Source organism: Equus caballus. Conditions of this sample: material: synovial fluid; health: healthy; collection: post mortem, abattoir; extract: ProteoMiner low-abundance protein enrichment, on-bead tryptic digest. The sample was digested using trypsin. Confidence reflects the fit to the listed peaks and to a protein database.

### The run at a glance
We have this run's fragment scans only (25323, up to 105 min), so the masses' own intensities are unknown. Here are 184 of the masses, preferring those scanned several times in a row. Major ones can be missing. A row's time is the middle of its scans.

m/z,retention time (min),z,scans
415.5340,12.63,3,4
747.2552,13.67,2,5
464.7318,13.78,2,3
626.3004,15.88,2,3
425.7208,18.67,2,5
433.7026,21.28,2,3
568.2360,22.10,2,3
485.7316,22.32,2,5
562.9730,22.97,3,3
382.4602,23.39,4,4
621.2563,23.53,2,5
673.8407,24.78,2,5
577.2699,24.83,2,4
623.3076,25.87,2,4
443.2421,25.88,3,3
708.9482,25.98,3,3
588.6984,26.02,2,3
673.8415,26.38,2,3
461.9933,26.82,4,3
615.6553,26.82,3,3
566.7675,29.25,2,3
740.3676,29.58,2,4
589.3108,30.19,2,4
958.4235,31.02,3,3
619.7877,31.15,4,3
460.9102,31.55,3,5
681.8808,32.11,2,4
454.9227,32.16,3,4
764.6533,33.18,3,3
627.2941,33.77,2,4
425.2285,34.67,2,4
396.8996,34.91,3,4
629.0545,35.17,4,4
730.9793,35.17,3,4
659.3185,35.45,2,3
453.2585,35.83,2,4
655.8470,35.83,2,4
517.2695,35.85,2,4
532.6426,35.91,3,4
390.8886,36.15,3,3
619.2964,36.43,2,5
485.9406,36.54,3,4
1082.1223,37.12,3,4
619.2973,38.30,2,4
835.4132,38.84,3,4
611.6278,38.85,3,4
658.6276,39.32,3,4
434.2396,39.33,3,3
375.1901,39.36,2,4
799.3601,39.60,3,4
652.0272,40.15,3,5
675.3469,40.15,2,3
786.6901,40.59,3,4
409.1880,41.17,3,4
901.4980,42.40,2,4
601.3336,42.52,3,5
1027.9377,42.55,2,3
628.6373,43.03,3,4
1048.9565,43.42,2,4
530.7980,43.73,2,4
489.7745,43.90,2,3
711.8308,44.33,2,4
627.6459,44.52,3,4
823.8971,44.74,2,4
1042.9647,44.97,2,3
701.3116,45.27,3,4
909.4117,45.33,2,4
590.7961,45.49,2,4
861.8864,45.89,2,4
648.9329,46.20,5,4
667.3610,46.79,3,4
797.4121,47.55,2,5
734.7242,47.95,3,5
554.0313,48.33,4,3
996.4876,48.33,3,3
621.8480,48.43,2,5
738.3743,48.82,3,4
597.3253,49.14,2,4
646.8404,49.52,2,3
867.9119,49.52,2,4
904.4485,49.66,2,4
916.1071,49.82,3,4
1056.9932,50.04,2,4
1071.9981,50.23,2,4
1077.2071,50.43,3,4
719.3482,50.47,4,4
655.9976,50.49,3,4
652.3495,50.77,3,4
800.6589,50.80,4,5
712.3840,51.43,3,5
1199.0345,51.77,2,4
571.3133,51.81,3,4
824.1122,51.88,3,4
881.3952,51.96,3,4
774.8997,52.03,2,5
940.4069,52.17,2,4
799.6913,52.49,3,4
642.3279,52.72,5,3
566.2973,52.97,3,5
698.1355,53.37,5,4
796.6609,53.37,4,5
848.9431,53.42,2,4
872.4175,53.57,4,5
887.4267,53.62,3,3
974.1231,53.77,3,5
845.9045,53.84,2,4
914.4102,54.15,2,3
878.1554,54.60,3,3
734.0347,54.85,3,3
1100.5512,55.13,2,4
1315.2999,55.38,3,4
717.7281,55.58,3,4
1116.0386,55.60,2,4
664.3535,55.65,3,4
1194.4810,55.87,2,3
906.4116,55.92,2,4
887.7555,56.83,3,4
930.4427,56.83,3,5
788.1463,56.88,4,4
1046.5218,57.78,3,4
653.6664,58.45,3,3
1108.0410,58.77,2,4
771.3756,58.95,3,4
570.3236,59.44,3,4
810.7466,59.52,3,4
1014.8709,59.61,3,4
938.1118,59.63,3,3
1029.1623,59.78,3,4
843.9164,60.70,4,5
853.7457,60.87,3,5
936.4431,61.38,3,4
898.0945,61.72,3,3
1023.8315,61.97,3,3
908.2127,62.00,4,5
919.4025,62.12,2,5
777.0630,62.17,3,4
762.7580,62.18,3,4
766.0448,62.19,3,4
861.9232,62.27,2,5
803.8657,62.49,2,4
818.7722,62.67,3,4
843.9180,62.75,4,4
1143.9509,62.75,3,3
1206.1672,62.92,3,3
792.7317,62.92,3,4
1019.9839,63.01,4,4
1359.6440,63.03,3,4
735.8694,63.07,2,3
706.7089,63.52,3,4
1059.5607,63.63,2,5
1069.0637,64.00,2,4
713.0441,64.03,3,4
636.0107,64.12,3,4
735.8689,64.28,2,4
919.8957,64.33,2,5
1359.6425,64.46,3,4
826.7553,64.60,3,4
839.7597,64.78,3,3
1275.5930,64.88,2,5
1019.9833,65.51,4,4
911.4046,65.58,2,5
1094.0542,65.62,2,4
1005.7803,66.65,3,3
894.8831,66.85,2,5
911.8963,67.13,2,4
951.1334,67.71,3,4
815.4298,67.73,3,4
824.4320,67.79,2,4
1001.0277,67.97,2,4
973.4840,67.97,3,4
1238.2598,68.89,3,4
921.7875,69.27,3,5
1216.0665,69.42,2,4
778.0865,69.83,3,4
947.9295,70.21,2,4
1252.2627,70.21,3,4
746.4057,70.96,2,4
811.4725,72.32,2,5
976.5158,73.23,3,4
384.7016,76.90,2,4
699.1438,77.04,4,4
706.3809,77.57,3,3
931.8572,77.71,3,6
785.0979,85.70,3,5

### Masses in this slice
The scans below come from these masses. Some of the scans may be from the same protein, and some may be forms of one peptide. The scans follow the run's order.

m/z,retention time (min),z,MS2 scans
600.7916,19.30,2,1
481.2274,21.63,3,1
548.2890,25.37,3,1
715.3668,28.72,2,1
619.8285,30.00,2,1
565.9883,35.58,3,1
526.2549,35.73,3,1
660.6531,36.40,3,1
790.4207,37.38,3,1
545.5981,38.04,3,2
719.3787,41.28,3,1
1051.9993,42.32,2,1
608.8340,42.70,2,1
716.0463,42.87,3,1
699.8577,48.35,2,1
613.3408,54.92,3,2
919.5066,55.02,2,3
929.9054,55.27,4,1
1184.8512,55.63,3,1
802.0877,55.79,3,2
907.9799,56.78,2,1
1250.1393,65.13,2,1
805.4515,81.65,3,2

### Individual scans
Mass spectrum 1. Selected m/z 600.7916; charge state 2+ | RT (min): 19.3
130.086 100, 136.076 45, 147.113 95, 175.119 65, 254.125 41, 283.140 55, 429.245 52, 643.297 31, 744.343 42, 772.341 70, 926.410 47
Proposed peptide: NRWE[Carbamidomethyl]EPGQK (prob. 40%); [Carbamidomethyl]-NRWEEPGQK (prob. 35%); something unlisted (prob. 25%)
The peaks do not settle the modification site.
From: Complement C3 (C3, A0A9L0RG95), if the peptide is right
Annotation under the best match:
- 147.113: y1
- 429.245: y4
- 744.343: y6
- 643.297: b4
- 772.341: b5
- 926.410: b7
- 130.086: y1-NH3
- 254.125: b2-NH3
- 283.140: int. PGQ

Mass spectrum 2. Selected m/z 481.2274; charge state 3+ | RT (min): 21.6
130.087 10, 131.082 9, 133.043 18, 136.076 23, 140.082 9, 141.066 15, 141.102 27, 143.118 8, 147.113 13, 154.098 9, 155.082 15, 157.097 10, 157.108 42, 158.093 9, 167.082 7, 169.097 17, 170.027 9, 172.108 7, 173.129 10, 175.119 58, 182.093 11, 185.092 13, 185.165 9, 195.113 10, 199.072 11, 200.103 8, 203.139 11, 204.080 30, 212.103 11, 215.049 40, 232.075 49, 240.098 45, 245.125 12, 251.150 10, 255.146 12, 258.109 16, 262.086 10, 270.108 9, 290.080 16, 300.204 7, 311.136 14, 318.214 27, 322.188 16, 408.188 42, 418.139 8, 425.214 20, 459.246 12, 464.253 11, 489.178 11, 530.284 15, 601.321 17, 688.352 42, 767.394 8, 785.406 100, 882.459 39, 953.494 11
Proposed peptide: AC[Carbamidomethyl]EQAPPSAAHFR (prob. 99%)
From: Cartilage intermediate layer protein (CILP, F7C2J3)
Annotation:
- 175.119: y1
- 322.188: y2
- 459.246: y3
- 530.284: y4
- 601.321: y5
- 688.352: y6
- 785.406: y7
- 882.459: y8
- 953.494: y9
- 232.075: b2
- 489.178: b4
- 157.108: y1-H2O
- 158.093: y1-NH3
- 767.394: y7-H2O
- 204.080: a2
- 418.139: int. C[Carbamidomethyl]EQ
- 133.043: immonium C(cam)

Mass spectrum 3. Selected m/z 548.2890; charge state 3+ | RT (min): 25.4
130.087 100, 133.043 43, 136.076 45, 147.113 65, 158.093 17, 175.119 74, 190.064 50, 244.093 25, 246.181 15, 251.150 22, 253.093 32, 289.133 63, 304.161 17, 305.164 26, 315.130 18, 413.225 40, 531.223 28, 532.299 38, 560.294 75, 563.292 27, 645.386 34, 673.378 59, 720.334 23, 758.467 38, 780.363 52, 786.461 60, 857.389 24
Proposed peptide: [Carbamidomethyl]-RAQFILHDQAC[Carbamidomethyl]VK (prob. 70%); something unlisted (prob. 30%)
From: a variant or close relative of Complement C3 (C3, A0A9L0RG95), if the peptide is right
Annotation:
- 147.113: y1
- 246.181: y2
- 720.334: y6
- 857.389: y7
- 413.225: b3
- 560.294: b4
- 673.378: b5
- 786.461: b6
- 130.087: y1-NH3
- 532.299: a4
- 645.386: a5
- 758.467: a6
- 244.093: int. DQ
- 251.150: int. LH
- 253.093: int. HD
- 315.130: int. DQA
- 133.043: immonium C(cam)

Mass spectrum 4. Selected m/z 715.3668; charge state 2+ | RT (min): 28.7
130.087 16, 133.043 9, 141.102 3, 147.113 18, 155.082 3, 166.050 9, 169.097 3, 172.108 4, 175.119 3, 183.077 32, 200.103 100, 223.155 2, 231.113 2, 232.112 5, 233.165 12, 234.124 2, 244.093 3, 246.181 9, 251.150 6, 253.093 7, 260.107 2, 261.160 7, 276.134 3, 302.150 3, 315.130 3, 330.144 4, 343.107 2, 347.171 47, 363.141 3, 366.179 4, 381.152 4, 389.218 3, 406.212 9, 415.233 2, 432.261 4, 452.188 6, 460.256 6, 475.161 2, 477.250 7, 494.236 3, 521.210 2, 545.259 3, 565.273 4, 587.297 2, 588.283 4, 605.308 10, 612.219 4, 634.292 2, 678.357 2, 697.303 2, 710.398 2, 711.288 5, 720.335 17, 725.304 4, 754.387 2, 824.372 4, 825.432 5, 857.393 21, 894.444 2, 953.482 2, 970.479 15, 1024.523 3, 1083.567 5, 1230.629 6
Proposed peptide: AQFILHDQAC[Carbamidomethyl]VK (prob. 99%)
From: a variant or close relative of Complement C3 (C3, A0A9L0RG95)
Annotation:
- 147.113: y1
- 246.181: y2
- 406.212: y3
- 477.250: y4
- 605.308: y5
- 720.335: y6
- 857.393: y7
- 970.479: y8
- 1083.567: y9
- 1230.629: y10
- 200.103: b2
- 347.171: b3
- 460.256: b4
- 710.398: b6
- 825.432: b7
- 953.482: b8
- 1024.523: b9
- 130.087: y1-NH3
- 588.283: y5-NH3
- 183.077: b2-NH3
- 330.144: b3-NH3
- 172.108: a2
- 432.261: a4
- 223.155: int. LH-CO
- 232.112: int. C[Carbamidomethyl]V-CO
- 233.165: int. FI-CO
- 244.093: int. DQ
- 251.150: int. LH
- 253.093: int. HD
- 260.107: int. C[Carbamidomethyl]V
- 261.160: int. FI
- 276.134: int. QF
- 315.130: int. DQA
- 366.179: int. LHD
- 381.152: int. HDQ
- 389.218: int. QFI
- 452.188: int. HDQA
- 475.161: int. DQAC[Carbamidomethyl]
- 494.236: int. LHDQ
- 133.043: immonium C(cam)

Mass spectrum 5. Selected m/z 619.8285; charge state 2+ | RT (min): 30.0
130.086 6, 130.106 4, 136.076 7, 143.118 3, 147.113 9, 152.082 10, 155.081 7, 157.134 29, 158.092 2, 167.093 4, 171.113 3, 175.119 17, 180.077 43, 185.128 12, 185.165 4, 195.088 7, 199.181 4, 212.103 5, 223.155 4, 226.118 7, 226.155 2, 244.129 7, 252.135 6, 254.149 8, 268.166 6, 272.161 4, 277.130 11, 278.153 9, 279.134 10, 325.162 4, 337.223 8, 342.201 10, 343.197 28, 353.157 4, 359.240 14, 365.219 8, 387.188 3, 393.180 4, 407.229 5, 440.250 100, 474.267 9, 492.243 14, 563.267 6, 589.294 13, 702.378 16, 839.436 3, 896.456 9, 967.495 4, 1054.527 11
Proposed peptide: ALSAGHIDDALR (prob. 99%)
From: Stress-induced-phosphoprotein 1 (STIP1, F7E1X2)
Annotation:
- 175.119: y1
- 359.240: y3
- 474.267: y4
- 589.294: y5
- 702.378: y6
- 839.436: y7
- 896.456: y8
- 967.495: y9
- 1054.527: y10
- 185.128: b2
- 272.161: b3
- 343.197: b4
- 158.092: y1-NH3
- 254.149: b3-H2O
- 157.134: a2
- 353.157: int. SAGH

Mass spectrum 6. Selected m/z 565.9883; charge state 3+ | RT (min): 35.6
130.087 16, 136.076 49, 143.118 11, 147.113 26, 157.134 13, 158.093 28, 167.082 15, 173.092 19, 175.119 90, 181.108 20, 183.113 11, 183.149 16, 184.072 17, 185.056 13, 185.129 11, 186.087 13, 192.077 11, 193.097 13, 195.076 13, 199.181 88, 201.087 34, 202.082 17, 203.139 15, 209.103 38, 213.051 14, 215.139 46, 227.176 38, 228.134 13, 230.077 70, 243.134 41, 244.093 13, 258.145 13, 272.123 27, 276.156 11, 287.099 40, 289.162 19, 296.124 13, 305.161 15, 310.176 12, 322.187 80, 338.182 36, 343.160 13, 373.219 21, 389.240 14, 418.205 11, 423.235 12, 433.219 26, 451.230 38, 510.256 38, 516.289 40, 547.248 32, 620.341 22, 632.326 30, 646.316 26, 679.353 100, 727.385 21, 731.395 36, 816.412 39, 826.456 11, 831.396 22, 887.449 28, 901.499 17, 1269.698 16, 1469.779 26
Proposed peptide: LLAEALNQVSQRPTR (prob. 90%)
From: protein kinase C (PRKCD, A0A9L0SNH0)
Annotation:
- 175.119: y1
- 373.219: y3
- 1269.698: y11
- 1469.779: y13
- 227.176: b2
- 158.093: y1-NH3
- 727.385: y6-NH3
- 826.456: y7-NH3
- 199.181: a2

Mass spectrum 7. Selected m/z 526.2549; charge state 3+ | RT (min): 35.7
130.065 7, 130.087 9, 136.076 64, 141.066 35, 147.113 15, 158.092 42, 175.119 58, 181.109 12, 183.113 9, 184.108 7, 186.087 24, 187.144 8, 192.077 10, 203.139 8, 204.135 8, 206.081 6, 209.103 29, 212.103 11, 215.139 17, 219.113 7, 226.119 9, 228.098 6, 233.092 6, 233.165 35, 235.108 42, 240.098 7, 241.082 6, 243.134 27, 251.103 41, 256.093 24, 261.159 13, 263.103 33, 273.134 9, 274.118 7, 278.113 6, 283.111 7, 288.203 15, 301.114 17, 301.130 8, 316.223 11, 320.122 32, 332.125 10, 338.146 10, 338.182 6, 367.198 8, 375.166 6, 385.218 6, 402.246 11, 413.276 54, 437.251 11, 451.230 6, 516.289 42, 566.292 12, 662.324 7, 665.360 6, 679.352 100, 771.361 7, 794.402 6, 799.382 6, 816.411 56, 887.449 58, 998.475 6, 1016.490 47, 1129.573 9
Proposed peptide: [Carbamidomethyl]-AGDFLEAHYNNLR (prob. 75%); something unlisted (prob. 25%)
From: Complement C3 (C3, A0A9L0RG95), if the peptide is right
Annotation:
- 175.119: y1
- 288.203: y2
- 402.246: y3
- 516.289: y4
- 679.352: y5
- 816.411: y6
- 887.449: y7
- 1016.490: y8
- 1129.573: y9
- 186.087: b2
- 301.114: b3
- 385.218: y3-NH3
- 662.324: y5-NH3
- 799.382: y6-NH3
- 998.475: y8-H2O
- 158.092: a2
- 181.109: int. AH-CO
- 209.103: int. AH
- 215.139: int. LE-CO
- 233.165: int. FL-CO
- 235.108: int. DF-CO
- 243.134: int. LE
- 261.159: int. FL
- 263.103: int. DF
- 273.134: int. HY-CO
- 278.113: int. YN
- 301.130: int. HY
- 320.122: int. GDF
- 338.146: int. EAH
- 451.230: int. LEAH
- 136.076: immonium Y

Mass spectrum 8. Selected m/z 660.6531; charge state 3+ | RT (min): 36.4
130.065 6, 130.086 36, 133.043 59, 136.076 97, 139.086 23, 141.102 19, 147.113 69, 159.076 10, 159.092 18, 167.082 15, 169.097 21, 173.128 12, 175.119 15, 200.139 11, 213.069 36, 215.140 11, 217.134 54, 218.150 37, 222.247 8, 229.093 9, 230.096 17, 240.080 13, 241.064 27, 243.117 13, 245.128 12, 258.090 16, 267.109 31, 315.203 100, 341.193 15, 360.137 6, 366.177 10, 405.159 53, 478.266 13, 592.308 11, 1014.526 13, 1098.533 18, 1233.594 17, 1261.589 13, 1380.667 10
Proposed peptide: C[Carbamidomethyl]PFPSRPENGFVNYPAK (prob. 90%)
From: Beta-2-glycoprotein 1 (APOH, F6Z041)
Annotation:
- 147.113: y1
- 218.150: y2
- 315.203: y3
- 478.266: y4
- 592.308: y5
- 258.090: b2
- 405.159: b3
- 130.086: y1-NH3
- 200.139: y2-H2O
- 240.080: b2-H2O
- 133.043: a1
- 230.096: a2
- 141.102: int. PA-CO
- 169.097: int. PA
- 217.134: int. PF-CO
- 245.128: int. PF
- 341.193: int. PSR
- 136.076: immonium Y

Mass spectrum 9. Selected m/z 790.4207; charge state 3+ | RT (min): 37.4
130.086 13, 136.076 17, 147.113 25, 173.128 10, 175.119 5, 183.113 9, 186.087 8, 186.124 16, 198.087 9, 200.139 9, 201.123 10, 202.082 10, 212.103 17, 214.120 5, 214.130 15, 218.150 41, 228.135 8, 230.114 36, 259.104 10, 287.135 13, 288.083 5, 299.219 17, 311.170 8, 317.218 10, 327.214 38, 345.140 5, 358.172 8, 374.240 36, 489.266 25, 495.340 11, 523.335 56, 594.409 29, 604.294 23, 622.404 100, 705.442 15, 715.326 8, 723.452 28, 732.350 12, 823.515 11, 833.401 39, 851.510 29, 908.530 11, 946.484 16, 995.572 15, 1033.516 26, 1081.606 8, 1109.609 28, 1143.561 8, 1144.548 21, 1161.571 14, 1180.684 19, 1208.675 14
Proposed peptide: [Carbamidomethyl]-RIPVVTQGSNVQSLTQDDGVAK (prob. 90%)
From: Complement C3 (C3, A0A9L0RG95)
Annotation:
- 147.113: y1
- 218.150: y2
- 317.218: y3
- 374.240: y4
- 489.266: y5
- 604.294: y6
- 732.350: y7
- 833.401: y8
- 946.484: y9
- 1033.516: y10
- 1161.571: y11
- 214.130: b1
- 327.214: b2
- 523.335: b4
- 622.404: b5
- 723.452: b6
- 851.510: b7
- 908.530: b8
- 995.572: b9
- 1109.609: b10
- 1208.675: b11
- 130.086: y1-NH3
- 200.139: y2-H2O
- 201.123: y2-NH3
- 715.326: y7-NH3
- 1143.561: y11-H2O
- 1144.548: y11-NH3
- 705.442: b6-H2O
- 299.219: a2
- 495.340: a4
- 594.409: a5
- 823.515: a7
- 1081.606: a10
- 1180.684: a11
- 186.087: int. QG
- 186.124: int. NV-CO
- 202.082: int. SN
- 212.103: int. TQ-H2O
- 214.120: int. NV
- 228.135: int. VQ
- 230.114: int. TQ
- 259.104: int. GSN
- 287.135: int. TQG
- 288.083: int. DDG
- 345.140: int. TQD
- 358.172: int. GSNV

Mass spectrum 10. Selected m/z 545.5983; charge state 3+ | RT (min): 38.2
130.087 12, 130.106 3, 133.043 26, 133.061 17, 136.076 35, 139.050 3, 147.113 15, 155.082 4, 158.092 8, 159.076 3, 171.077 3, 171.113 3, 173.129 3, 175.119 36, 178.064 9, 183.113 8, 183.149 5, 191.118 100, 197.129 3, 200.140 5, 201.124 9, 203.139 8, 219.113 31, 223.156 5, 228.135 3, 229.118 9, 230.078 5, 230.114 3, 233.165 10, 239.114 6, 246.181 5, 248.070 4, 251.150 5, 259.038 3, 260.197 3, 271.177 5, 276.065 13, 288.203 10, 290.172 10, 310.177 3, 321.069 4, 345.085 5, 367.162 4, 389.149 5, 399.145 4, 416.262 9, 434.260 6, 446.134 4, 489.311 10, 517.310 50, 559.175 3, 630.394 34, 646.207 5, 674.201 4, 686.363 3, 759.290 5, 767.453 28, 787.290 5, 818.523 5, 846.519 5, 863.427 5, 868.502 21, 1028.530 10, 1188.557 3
Proposed peptide: AFLDC[Carbamidomethyl]C[Carbamidomethyl]THITQLR (prob. 99%)
From: Complement C3 (C3, A0A9L0RG95)
Annotation:
- 175.119: y1
- 288.203: y2
- 416.262: y3
- 517.310: y4
- 630.394: y5
- 767.453: y6
- 868.502: y7
- 1028.530: y8
- 1188.557: y9
- 219.113: b2
- 158.092: y1-NH3
- 271.177: y2-NH3
- 191.118: a2
- 201.124: int. LD-CO
- 223.156: int. HI-CO
- 229.118: int. LD
- 230.114: int. TQ
- 239.114: int. TH
- 248.070: int. DC[Carbamidomethyl]-CO
- 251.150: int. HI
- 276.065: int. DC[Carbamidomethyl]
- 321.069: int. C[Carbamidomethyl]C[Carbamidomethyl]
- 389.149: int. LDC[Carbamidomethyl]
- 399.145: int. C[Carbamidomethyl]TH
- 559.175: int. C[Carbamidomethyl]C[Carbamidomethyl]TH
- 133.043: immonium C(cam)

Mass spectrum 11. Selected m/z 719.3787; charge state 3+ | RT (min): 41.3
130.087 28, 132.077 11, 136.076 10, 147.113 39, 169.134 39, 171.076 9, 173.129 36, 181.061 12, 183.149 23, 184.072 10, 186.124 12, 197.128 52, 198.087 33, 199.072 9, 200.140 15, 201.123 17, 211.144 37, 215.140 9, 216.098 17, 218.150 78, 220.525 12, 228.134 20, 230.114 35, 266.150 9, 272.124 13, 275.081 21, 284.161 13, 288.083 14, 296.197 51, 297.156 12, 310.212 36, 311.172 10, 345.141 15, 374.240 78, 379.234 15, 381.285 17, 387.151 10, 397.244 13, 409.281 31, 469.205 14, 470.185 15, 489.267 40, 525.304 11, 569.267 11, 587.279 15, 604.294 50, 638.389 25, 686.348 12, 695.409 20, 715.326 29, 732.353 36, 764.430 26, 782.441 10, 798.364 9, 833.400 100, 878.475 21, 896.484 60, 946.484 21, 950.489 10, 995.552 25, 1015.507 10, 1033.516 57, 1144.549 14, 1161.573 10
Relative to scan 9, the neutral mass is about 213.13 Da lighter. Recurring here: scan 9's y4, y5, y6, y7, y8, y9, y10 and y11. Moved by the same mass: that scan's b4 to 310.212 (b3 here), b5 to 409.281 (b4 here), b7 to 638.389 (b6 here), b8 to 695.409 (b7 here), b9 to 782.441 (b8 here).
Proposed peptide: IPVVTQGSNVQSLTQDDGVAK (prob. 99%)
From: Complement C3 (C3, A0A9L0RG95)
Annotation:
- 147.113: y1
- 218.150: y2
- 374.240: y4
- 489.267: y5
- 604.294: y6
- 732.353: y7
- 833.400: y8
- 946.484: y9
- 1033.516: y10
- 1161.573: y11
- 211.144: b2
- 310.212: b3
- 409.281: b4
- 638.389: b6
- 695.409: b7
- 782.441: b8
- 896.484: b9
- 995.552: b10
- 130.087: y1-NH3
- 200.140: y2-H2O
- 201.123: y2-NH3
- 715.326: y7-NH3
- 1015.507: y10-H2O
- 1144.549: y11-NH3
- 764.430: b8-H2O
- 878.475: b9-H2O
- 183.149: a2
- 381.285: a4
- 169.134: int. PV-CO
- 197.128: int. PV
- 198.087: int. QS-H2O
- 215.140: int. LT
- 216.098: int. QS
- 228.134: int. VQ
- 230.114: int. TQ
- 272.124: int. DGV
- 288.083: int. DDG
- 296.197: int. PVV
- 345.141: int. TQD
- 387.151: int. DDGV
- 397.244: int. PVVT
- 525.304: int. PVVTQ

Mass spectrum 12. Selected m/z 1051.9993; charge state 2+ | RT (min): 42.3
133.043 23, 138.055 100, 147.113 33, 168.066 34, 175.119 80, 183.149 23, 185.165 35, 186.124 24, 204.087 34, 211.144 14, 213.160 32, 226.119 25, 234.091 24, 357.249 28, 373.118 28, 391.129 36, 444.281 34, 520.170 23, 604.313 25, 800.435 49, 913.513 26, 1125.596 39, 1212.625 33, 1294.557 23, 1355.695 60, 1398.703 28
Proposed peptide: C[Carbamidomethyl]TEEGKWSPDLPVC[Carbamidomethyl]SPIK (prob. 99%)
From: Beta-2-glycoprotein 1 (APOH, F6Z041)
Annotation:
- 147.113: y1
- 357.249: y3
- 444.281: y4
- 604.313: y5
- 800.435: y7
- 913.513: y8
- 1125.596: y10
- 1212.625: y11
- 1398.703: y12
- 391.129: b3
- 520.170: b4
- 373.118: b3-H2O
- 133.043: a1
- 234.091: a2
- 183.149: int. LP-CO
- 186.124: int. GK
- 211.144: int. LP

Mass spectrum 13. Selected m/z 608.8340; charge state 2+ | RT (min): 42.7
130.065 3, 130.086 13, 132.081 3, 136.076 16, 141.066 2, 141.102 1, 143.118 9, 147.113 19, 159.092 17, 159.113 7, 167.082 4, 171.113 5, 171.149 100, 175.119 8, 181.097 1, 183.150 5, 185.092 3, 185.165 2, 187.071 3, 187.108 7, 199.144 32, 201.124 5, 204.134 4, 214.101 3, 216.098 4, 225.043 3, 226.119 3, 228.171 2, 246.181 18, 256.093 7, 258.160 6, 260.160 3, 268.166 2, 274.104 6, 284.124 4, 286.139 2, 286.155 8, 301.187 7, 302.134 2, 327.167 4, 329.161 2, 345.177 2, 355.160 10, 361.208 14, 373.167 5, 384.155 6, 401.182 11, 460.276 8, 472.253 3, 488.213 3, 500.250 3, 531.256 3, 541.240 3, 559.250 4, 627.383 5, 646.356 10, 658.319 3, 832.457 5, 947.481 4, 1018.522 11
Proposed peptide: VVADSVWVDVK (prob. 99%)
From: Complement C3 (C3, A0A9L0RG95)
Annotation:
- 147.113: y1
- 246.181: y2
- 361.208: y3
- 460.276: y4
- 646.356: y5
- 832.457: y7
- 947.481: y8
- 1018.522: y9
- 199.144: b2
- 130.086: y1-NH3
- 228.171: y2-H2O
- 171.149: a2
- 143.118: int. VA-CO
- 159.113: int. SV-CO
- 171.113: int. VA
- 187.071: int. AD
- 187.108: int. SV
- 256.093: int. ADS-H2O
- 258.160: int. VW-CO
- 274.104: int. ADS
- 284.124: int. DSV-H2O
- 286.139: int. VAD
- 286.155: int. VW
- 302.134: int. DSV
- 401.182: int. WVD
- 472.253: int. SVWV
- 488.213: int. DSVW
- 500.250: int. VWVD
- 159.092: immonium W

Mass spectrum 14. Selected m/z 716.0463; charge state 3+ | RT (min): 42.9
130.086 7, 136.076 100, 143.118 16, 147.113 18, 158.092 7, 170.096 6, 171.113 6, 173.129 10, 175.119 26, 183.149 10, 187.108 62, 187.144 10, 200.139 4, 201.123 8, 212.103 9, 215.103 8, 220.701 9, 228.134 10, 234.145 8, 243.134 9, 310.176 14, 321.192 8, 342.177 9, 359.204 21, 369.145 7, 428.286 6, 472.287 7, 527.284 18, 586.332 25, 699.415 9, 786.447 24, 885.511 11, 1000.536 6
Proposed peptide: DVPNHKDLNLDVSINLPSR (prob. 99%)
From: Complement C3 (C3, A0A9L0RG95)
Annotation:
- 175.119: y1
- 359.204: y3
- 472.287: y4
- 586.332: y5
- 699.415: y6
- 786.447: y7
- 885.511: y8
- 1000.536: y9
- 215.103: b2
- 158.092: y1-NH3
- 342.177: y3-NH3
- 228.134: y4-NH3++
- 187.108: a2
- 173.129: int. SI-CO
- 201.123: int. SI
- 212.103: int. PN

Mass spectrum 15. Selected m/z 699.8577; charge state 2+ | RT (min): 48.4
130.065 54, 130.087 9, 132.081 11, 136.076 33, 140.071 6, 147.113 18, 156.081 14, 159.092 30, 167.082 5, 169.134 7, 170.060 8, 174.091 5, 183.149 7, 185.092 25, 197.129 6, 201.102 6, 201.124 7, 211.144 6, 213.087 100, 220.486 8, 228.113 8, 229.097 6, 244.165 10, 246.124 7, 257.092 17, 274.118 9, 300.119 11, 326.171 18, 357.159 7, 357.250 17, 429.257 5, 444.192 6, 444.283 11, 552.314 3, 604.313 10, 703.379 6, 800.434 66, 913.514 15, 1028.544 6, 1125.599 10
Against scan 12, this peptide measures about 704.28 Da lighter. The peaks in common include that scan's y1, y3, y4, y5, y7, y8 and y10.
Proposed peptide: WSPDLPVC[Carbamidomethyl]SPIK (prob. 99%)
From: Beta-2-glycoprotein 1 (APOH, F6Z041)
Annotation:
- 147.113: y1
- 357.250: y3
- 444.283: y4
- 604.313: y5
- 703.379: y6
- 800.434: y7
- 913.514: y8
- 1028.544: y9
- 1125.599: y10
- 274.118: b2
- 130.087: y1-NH3
- 246.124: a2
- 300.119: int. SPD
- 326.171: int. PDL
- 357.159: int. PVC[Carbamidomethyl]
- 444.192: int. PVC[Carbamidomethyl]S
- 159.092: immonium W

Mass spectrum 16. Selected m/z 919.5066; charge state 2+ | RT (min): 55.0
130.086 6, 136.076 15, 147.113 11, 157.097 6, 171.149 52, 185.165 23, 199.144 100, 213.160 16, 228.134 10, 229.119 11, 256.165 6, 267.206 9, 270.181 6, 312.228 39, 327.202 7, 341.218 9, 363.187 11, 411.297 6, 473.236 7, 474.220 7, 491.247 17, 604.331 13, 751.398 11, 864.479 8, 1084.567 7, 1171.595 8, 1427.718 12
Proposed peptide: VVLVGAQSGYLFIQTDK (prob. 99%)
From: Complement C3 (C3, A0A9L0RG95)
Annotation:
- 147.113: y1
- 363.187: y3
- 491.247: y4
- 604.331: y5
- 751.398: y6
- 864.479: y7
- 1084.567: y9
- 1171.595: y10
- 1427.718: y13
- 199.144: b2
- 312.228: b3
- 411.297: b4
- 130.086: y1-NH3
- 473.236: y4-H2O
- 474.220: y4-NH3
- 171.149: a2
- 157.097: int. VG
- 185.165: int. VL-CO
- 213.160: int. VL
- 228.134: int. VGA
- 270.181: int. LVG
- 341.218: int. LVGA
- 136.076: immonium Y

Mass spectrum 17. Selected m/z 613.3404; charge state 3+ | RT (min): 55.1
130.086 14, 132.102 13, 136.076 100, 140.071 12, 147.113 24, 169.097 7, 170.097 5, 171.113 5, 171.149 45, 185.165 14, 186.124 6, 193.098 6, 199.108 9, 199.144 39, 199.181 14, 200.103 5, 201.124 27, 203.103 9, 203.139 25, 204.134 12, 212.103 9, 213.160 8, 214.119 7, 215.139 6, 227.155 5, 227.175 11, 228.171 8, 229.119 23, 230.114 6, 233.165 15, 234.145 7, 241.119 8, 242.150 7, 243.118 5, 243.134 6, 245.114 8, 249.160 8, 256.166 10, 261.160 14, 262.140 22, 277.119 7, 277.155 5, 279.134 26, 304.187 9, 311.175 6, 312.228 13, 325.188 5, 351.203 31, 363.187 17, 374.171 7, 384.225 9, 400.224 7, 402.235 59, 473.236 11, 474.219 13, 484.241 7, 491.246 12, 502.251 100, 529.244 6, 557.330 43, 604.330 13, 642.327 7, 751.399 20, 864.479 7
The same neutral mass as scan 16, in a different charge state and at about the same time. Recurring here: scan 16's b2, b3, y1, y3, y4, y5, y6 and y7.
Proposed peptide: VVLVGAQSGYLFIQTDK (prob. 99%)
From: Complement C3 (C3, A0A9L0RG95)
Annotation:
- 147.113: y1
- 262.140: y2
- 363.187: y3
- 491.246: y4
- 604.330: y5
- 751.399: y6
- 864.479: y7
- 199.144: b2
- 312.228: b3
- 130.086: y1-NH3
- 245.114: y2-NH3
- 473.236: y4-H2O
- 474.219: y4-NH3
- 171.149: a2
- 136.076: immonium Y

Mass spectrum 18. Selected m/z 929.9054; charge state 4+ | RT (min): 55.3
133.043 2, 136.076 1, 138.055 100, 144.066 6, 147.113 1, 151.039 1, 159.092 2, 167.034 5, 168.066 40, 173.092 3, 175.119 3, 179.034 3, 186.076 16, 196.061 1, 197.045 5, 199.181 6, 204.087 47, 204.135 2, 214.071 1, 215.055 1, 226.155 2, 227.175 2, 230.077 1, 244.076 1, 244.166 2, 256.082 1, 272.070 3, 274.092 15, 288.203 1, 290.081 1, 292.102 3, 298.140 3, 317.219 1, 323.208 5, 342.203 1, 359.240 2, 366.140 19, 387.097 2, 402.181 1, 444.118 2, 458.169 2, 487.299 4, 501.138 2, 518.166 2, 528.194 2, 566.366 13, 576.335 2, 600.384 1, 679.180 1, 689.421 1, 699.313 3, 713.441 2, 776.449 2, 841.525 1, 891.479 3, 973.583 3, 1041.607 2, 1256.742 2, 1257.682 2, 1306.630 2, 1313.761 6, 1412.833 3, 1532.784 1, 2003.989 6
Proposed peptide: unidentified

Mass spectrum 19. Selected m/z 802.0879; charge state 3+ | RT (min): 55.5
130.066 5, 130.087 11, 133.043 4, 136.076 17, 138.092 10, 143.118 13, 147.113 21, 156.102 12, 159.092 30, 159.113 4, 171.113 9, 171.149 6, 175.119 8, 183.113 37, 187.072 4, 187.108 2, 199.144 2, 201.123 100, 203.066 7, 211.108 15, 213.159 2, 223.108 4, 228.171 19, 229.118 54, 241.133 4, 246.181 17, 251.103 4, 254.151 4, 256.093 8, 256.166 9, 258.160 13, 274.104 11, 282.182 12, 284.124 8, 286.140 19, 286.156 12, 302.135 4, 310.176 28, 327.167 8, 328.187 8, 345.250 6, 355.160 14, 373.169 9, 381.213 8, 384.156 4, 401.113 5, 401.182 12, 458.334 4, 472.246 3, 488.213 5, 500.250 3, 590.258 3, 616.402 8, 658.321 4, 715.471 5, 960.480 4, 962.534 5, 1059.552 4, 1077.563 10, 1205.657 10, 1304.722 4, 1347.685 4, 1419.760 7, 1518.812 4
Proposed peptide: EVVADSVWVDVKDSC[Carbamidomethyl]VGTLVVK (prob. 99%)
From: Complement C3 (C3, A0A9L0RG95)
Annotation:
- 147.113: y1
- 246.181: y2
- 345.250: y3
- 458.334: y4
- 616.402: y6
- 715.471: y7
- 962.534: y9
- 1077.563: y10
- 1205.657: y11
- 1304.722: y12
- 1419.760: y13
- 1518.812: y14
- 229.118: b2
- 328.187: b3
- 130.087: y1-NH3
- 228.171: y2-H2O
- 1059.552: y10-H2O
- 211.108: b2-H2O
- 310.176: b3-H2O
- 381.213: b4-H2O
- 201.123: a2
- 143.118: int. VA-CO
- 159.113: int. SV-CO
- 171.113: int. VA
- 171.149: int. VV-CO
- 187.072: int. AD
- 187.108: int. SV
- 199.144: int. VV
- 203.066: int. DS
- 213.159: int. LV
- 256.093: int. ADS-H2O
- 258.160: int. VW-CO
- 274.104: int. ADS
- 284.124: int. DSV-H2O
- 286.140: int. VAD
- 286.156: int. VW
- 302.135: int. DSV
- 373.169: int. VADS
- 401.182: int. WVD
- 488.213: int. DSVW
- 500.250: int. VWVD
- 133.043: immonium C(cam)
- 159.092: immonium W

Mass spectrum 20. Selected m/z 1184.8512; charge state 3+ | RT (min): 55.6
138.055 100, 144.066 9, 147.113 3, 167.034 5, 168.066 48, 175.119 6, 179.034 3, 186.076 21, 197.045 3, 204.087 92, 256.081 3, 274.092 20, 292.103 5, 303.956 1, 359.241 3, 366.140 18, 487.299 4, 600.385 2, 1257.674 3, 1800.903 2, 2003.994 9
Proposed peptide: AEN[Glycan:HexNAc4Hex4NeuAc1]QTSEAEQLIQAIR (prob. 90%)
From: Fibrinogen gamma chain (FGG, F6W2Y1)
Annotation:
- 175.119: y1
- 359.241: y3
- 487.299: y4
- 600.385: y5
- 1257.674: y11
- 138.055: oxonium HexNAc fragment
- 144.066: oxonium HexNAc fragment
- 168.066: oxonium HexNAc-2H2O
- 186.076: oxonium HexNAc-H2O
- 204.087: oxonium HexNAc
- 274.092: oxonium NeuAc-H2O
- 292.103: oxonium NeuAc
- 366.140: oxonium HexHexNAc
- 1800.903: Y0
- 2003.994: Y1

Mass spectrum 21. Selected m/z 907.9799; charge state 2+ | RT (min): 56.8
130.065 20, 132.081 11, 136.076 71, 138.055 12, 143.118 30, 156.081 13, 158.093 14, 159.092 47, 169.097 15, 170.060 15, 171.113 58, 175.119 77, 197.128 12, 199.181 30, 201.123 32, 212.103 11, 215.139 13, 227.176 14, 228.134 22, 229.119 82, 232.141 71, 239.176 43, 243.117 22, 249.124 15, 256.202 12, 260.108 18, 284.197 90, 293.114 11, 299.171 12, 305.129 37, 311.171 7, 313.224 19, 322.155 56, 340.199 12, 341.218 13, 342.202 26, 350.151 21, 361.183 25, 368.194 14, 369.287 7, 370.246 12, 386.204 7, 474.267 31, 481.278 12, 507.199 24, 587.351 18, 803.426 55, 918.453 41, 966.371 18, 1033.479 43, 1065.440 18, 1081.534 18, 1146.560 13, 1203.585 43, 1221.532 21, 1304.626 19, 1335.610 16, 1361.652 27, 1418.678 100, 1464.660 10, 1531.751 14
Proposed peptide: IGIIGGTGLDDSEILEGR (prob. 99%)
From: S-methyl-5'-thioadenosine phosphorylase (MTAP, F7C819)
Annotation:
- 175.119: y1
- 232.141: y2
- 361.183: y3
- 474.267: y4
- 587.351: y5
- 803.426: y7
- 918.453: y8
- 1033.479: y9
- 1146.560: y10
- 1203.585: y11
- 1304.626: y12
- 1361.652: y13
- 1418.678: y14
- 1531.751: y15
- 171.113: b2
- 284.197: b3
- 158.093: y1-NH3
- 143.118: a2
- 256.202: a3
- 199.181: int. II-CO
- 201.123: int. LD-CO
- 227.176: int. II
- 228.134: int. IGG
- 229.119: int. LD
- 341.218: int. GIIG
Probably mixed in: WYQIGVVSWGEGC[Carbamidomethyl]DR [z=2] - b2 350.151, y4 507.199, y8 966.371, y9 1065.440, y11 1221.532

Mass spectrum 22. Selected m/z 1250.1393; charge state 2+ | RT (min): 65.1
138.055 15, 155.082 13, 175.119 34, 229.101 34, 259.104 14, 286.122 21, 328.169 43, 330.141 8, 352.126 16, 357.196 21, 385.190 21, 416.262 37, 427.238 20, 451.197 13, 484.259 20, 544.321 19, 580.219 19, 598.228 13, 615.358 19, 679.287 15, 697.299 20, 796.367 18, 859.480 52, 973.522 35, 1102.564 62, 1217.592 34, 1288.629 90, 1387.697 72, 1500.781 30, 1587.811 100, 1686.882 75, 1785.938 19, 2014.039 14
Proposed peptide: VSNGAGPMVVSLVADENPFAQGALR (prob. 99%)
From: Gelsolin (GSN, Q28372)
Annotation:
- 175.119: y1
- 416.262: y4
- 544.321: y5
- 615.358: y6
- 859.480: y8
- 973.522: y9
- 1102.564: y10
- 1217.592: y11
- 1288.629: y12
- 1387.697: y13
- 1500.781: y14
- 1587.811: y15
- 1686.882: y16
- 1785.938: y17
- 2014.039: y19
- 697.299: b8-NH3
- 796.367: b9-NH3
- 155.082: int. GP
- 229.101: int. PM
- 259.104: int. SNG
- 286.122: int. GPM
- 328.169: int. PMV
- 330.141: int. SNGA
- 385.190: int. GPMV
- 427.238: int. PMVV

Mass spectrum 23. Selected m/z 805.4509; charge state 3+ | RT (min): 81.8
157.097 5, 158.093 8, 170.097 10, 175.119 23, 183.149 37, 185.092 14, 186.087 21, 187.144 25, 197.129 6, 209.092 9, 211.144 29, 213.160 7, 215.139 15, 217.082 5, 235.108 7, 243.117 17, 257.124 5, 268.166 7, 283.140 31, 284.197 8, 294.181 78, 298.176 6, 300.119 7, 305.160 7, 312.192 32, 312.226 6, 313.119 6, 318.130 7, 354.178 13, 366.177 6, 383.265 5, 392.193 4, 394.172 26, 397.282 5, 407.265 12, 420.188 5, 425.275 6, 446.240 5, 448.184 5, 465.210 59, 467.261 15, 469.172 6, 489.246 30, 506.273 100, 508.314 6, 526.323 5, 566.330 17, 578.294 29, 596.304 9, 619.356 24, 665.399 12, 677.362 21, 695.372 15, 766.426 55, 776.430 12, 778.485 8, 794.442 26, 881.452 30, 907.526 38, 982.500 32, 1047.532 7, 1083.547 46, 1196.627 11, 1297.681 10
Proposed peptide: EPGQALVVLPLTITTDFIPSFR (prob. 99%)
From: Complement C3 (C3, A0A9L0RG95)
Annotation:
- 175.119: y1
- 506.273: y4
- 619.356: y5
- 766.426: y6
- 881.452: y7
- 982.500: y8
- 1083.547: y9
- 1196.627: y10
- 1297.681: y11
- 596.304: b6
- 695.372: b7
- 794.442: b8
- 907.526: b9
- 158.093: y1-NH3
- 305.160: y2-NH3
- 392.193: y3-NH3
- 489.246: y4-NH3
- 209.092: b2-H2O
- 394.172: b4-H2O
- 465.210: b5-H2O
- 578.294: b6-H2O
- 677.362: b7-H2O
- 776.430: b8-H2O
- 157.097: int. PS-CO
- 183.149: int. LP-CO
- 185.092: int. PS
- 186.087: int. GQ
- 187.144: int. LT-CO
- 197.129: int. LT-H2O
- 211.144: int. LP
- 213.160: int. LV
- 215.139: int. LT
- 217.082: int. TD
- 235.108: int. SF
- 257.124: int. GQA
- 283.140: int. PGQ
- 284.197: int. ALV
- 294.181: int. PLT-H2O
- 298.176: int. IPS
- 300.119: int. TTD-H2O
- 312.192: int. PLT
- 312.226: int. LVV
- 318.130: int. TTD
- 354.178: int. PGQA
- 383.265: int. ALVV
- 425.275: int. LPLT
- 467.261: int. PGQAL
- 526.323: int. PLTIT
- 566.330: int. PGQALV

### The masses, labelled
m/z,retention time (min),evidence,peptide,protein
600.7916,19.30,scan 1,NRWE[Carbamidomethyl]EPGQK (only a guess),"Complement C3 (A0A9L0RG95), if the peptide is right"
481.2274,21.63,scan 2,AC[Carbamidomethyl]EQAPPSAAHFR,CILP
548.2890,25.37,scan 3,[Carbamidomethyl]-RAQFILHDQAC[Carbamidomethyl]VK (uncertain),"a variant or close relative of Complement C3 (A0A9L0RG95), if the peptide is right"
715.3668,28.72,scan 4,AQFILHDQAC[Carbamidomethyl]VK,a variant or close relative of Complement C3 (A0A9L0RG95)
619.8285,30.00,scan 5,ALSAGHIDDALR,STIP1
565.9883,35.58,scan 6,LLAEALNQVSQRPTR,PRKCD
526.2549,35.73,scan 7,[Carbamidomethyl]-AGDFLEAHYNNLR (uncertain),"Complement C3 (A0A9L0RG95), if the peptide is right"
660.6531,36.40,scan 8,C[Carbamidomethyl]PFPSRPENGFVNYPAK,APOH
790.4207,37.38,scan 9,[Carbamidomethyl]-RIPVVTQGSNVQSLTQDDGVAK,Complement C3 (A0A9L0RG95)
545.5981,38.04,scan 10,AFLDC[Carbamidomethyl]C[Carbamidomethyl]THITQLR,Complement C3 (A0A9L0RG95)
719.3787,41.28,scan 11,IPVVTQGSNVQSLTQDDGVAK,Complement C3 (A0A9L0RG95)
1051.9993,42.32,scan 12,C[Carbamidomethyl]TEEGKWSPDLPVC[Carbamidomethyl]SPIK,APOH
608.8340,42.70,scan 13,VVADSVWVDVK,Complement C3 (A0A9L0RG95)
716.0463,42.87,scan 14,DVPNHKDLNLDVSINLPSR,Complement C3 (A0A9L0RG95)
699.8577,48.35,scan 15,WSPDLPVC[Carbamidomethyl]SPIK,APOH
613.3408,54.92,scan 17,VVLVGAQSGYLFIQTDK,Complement C3 (A0A9L0RG95)
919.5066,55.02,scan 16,VVLVGAQSGYLFIQTDK,Complement C3 (A0A9L0RG95)
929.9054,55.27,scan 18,unknown,-
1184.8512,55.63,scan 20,AEN[Glycan:HexNAc4Hex4NeuAc1]QTSEAEQLIQAIR,FGG
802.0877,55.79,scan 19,EVVADSVWVDVKDSC[Carbamidomethyl]VGTLVVK,Complement C3 (A0A9L0RG95)
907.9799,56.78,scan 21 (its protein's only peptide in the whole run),IGIIGGTGLDDSEILEGR,MTAP (rests on one peptide)
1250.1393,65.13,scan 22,VSNGAGPMVVSLVADENPFAQGALR,GSN
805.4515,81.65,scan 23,EPGQALVVLPLTITTDFIPSFR,Complement C3 (A0A9L0RG95)

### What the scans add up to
- Scans 4, 9, 10, 11, 13, 14, 16, 17, 19 and 23: 9 peptides of Complement C3 (C3, A0A9L0RG95) or of its close relatives. Scans 1, 3 and 7 may belong here too.
- Scans 8, 12 and 15: 3 peptides of Beta-2-glycoprotein 1 (APOH, F6Z041). These scans cover residues 124-141 and 205-221 of its 345 residues.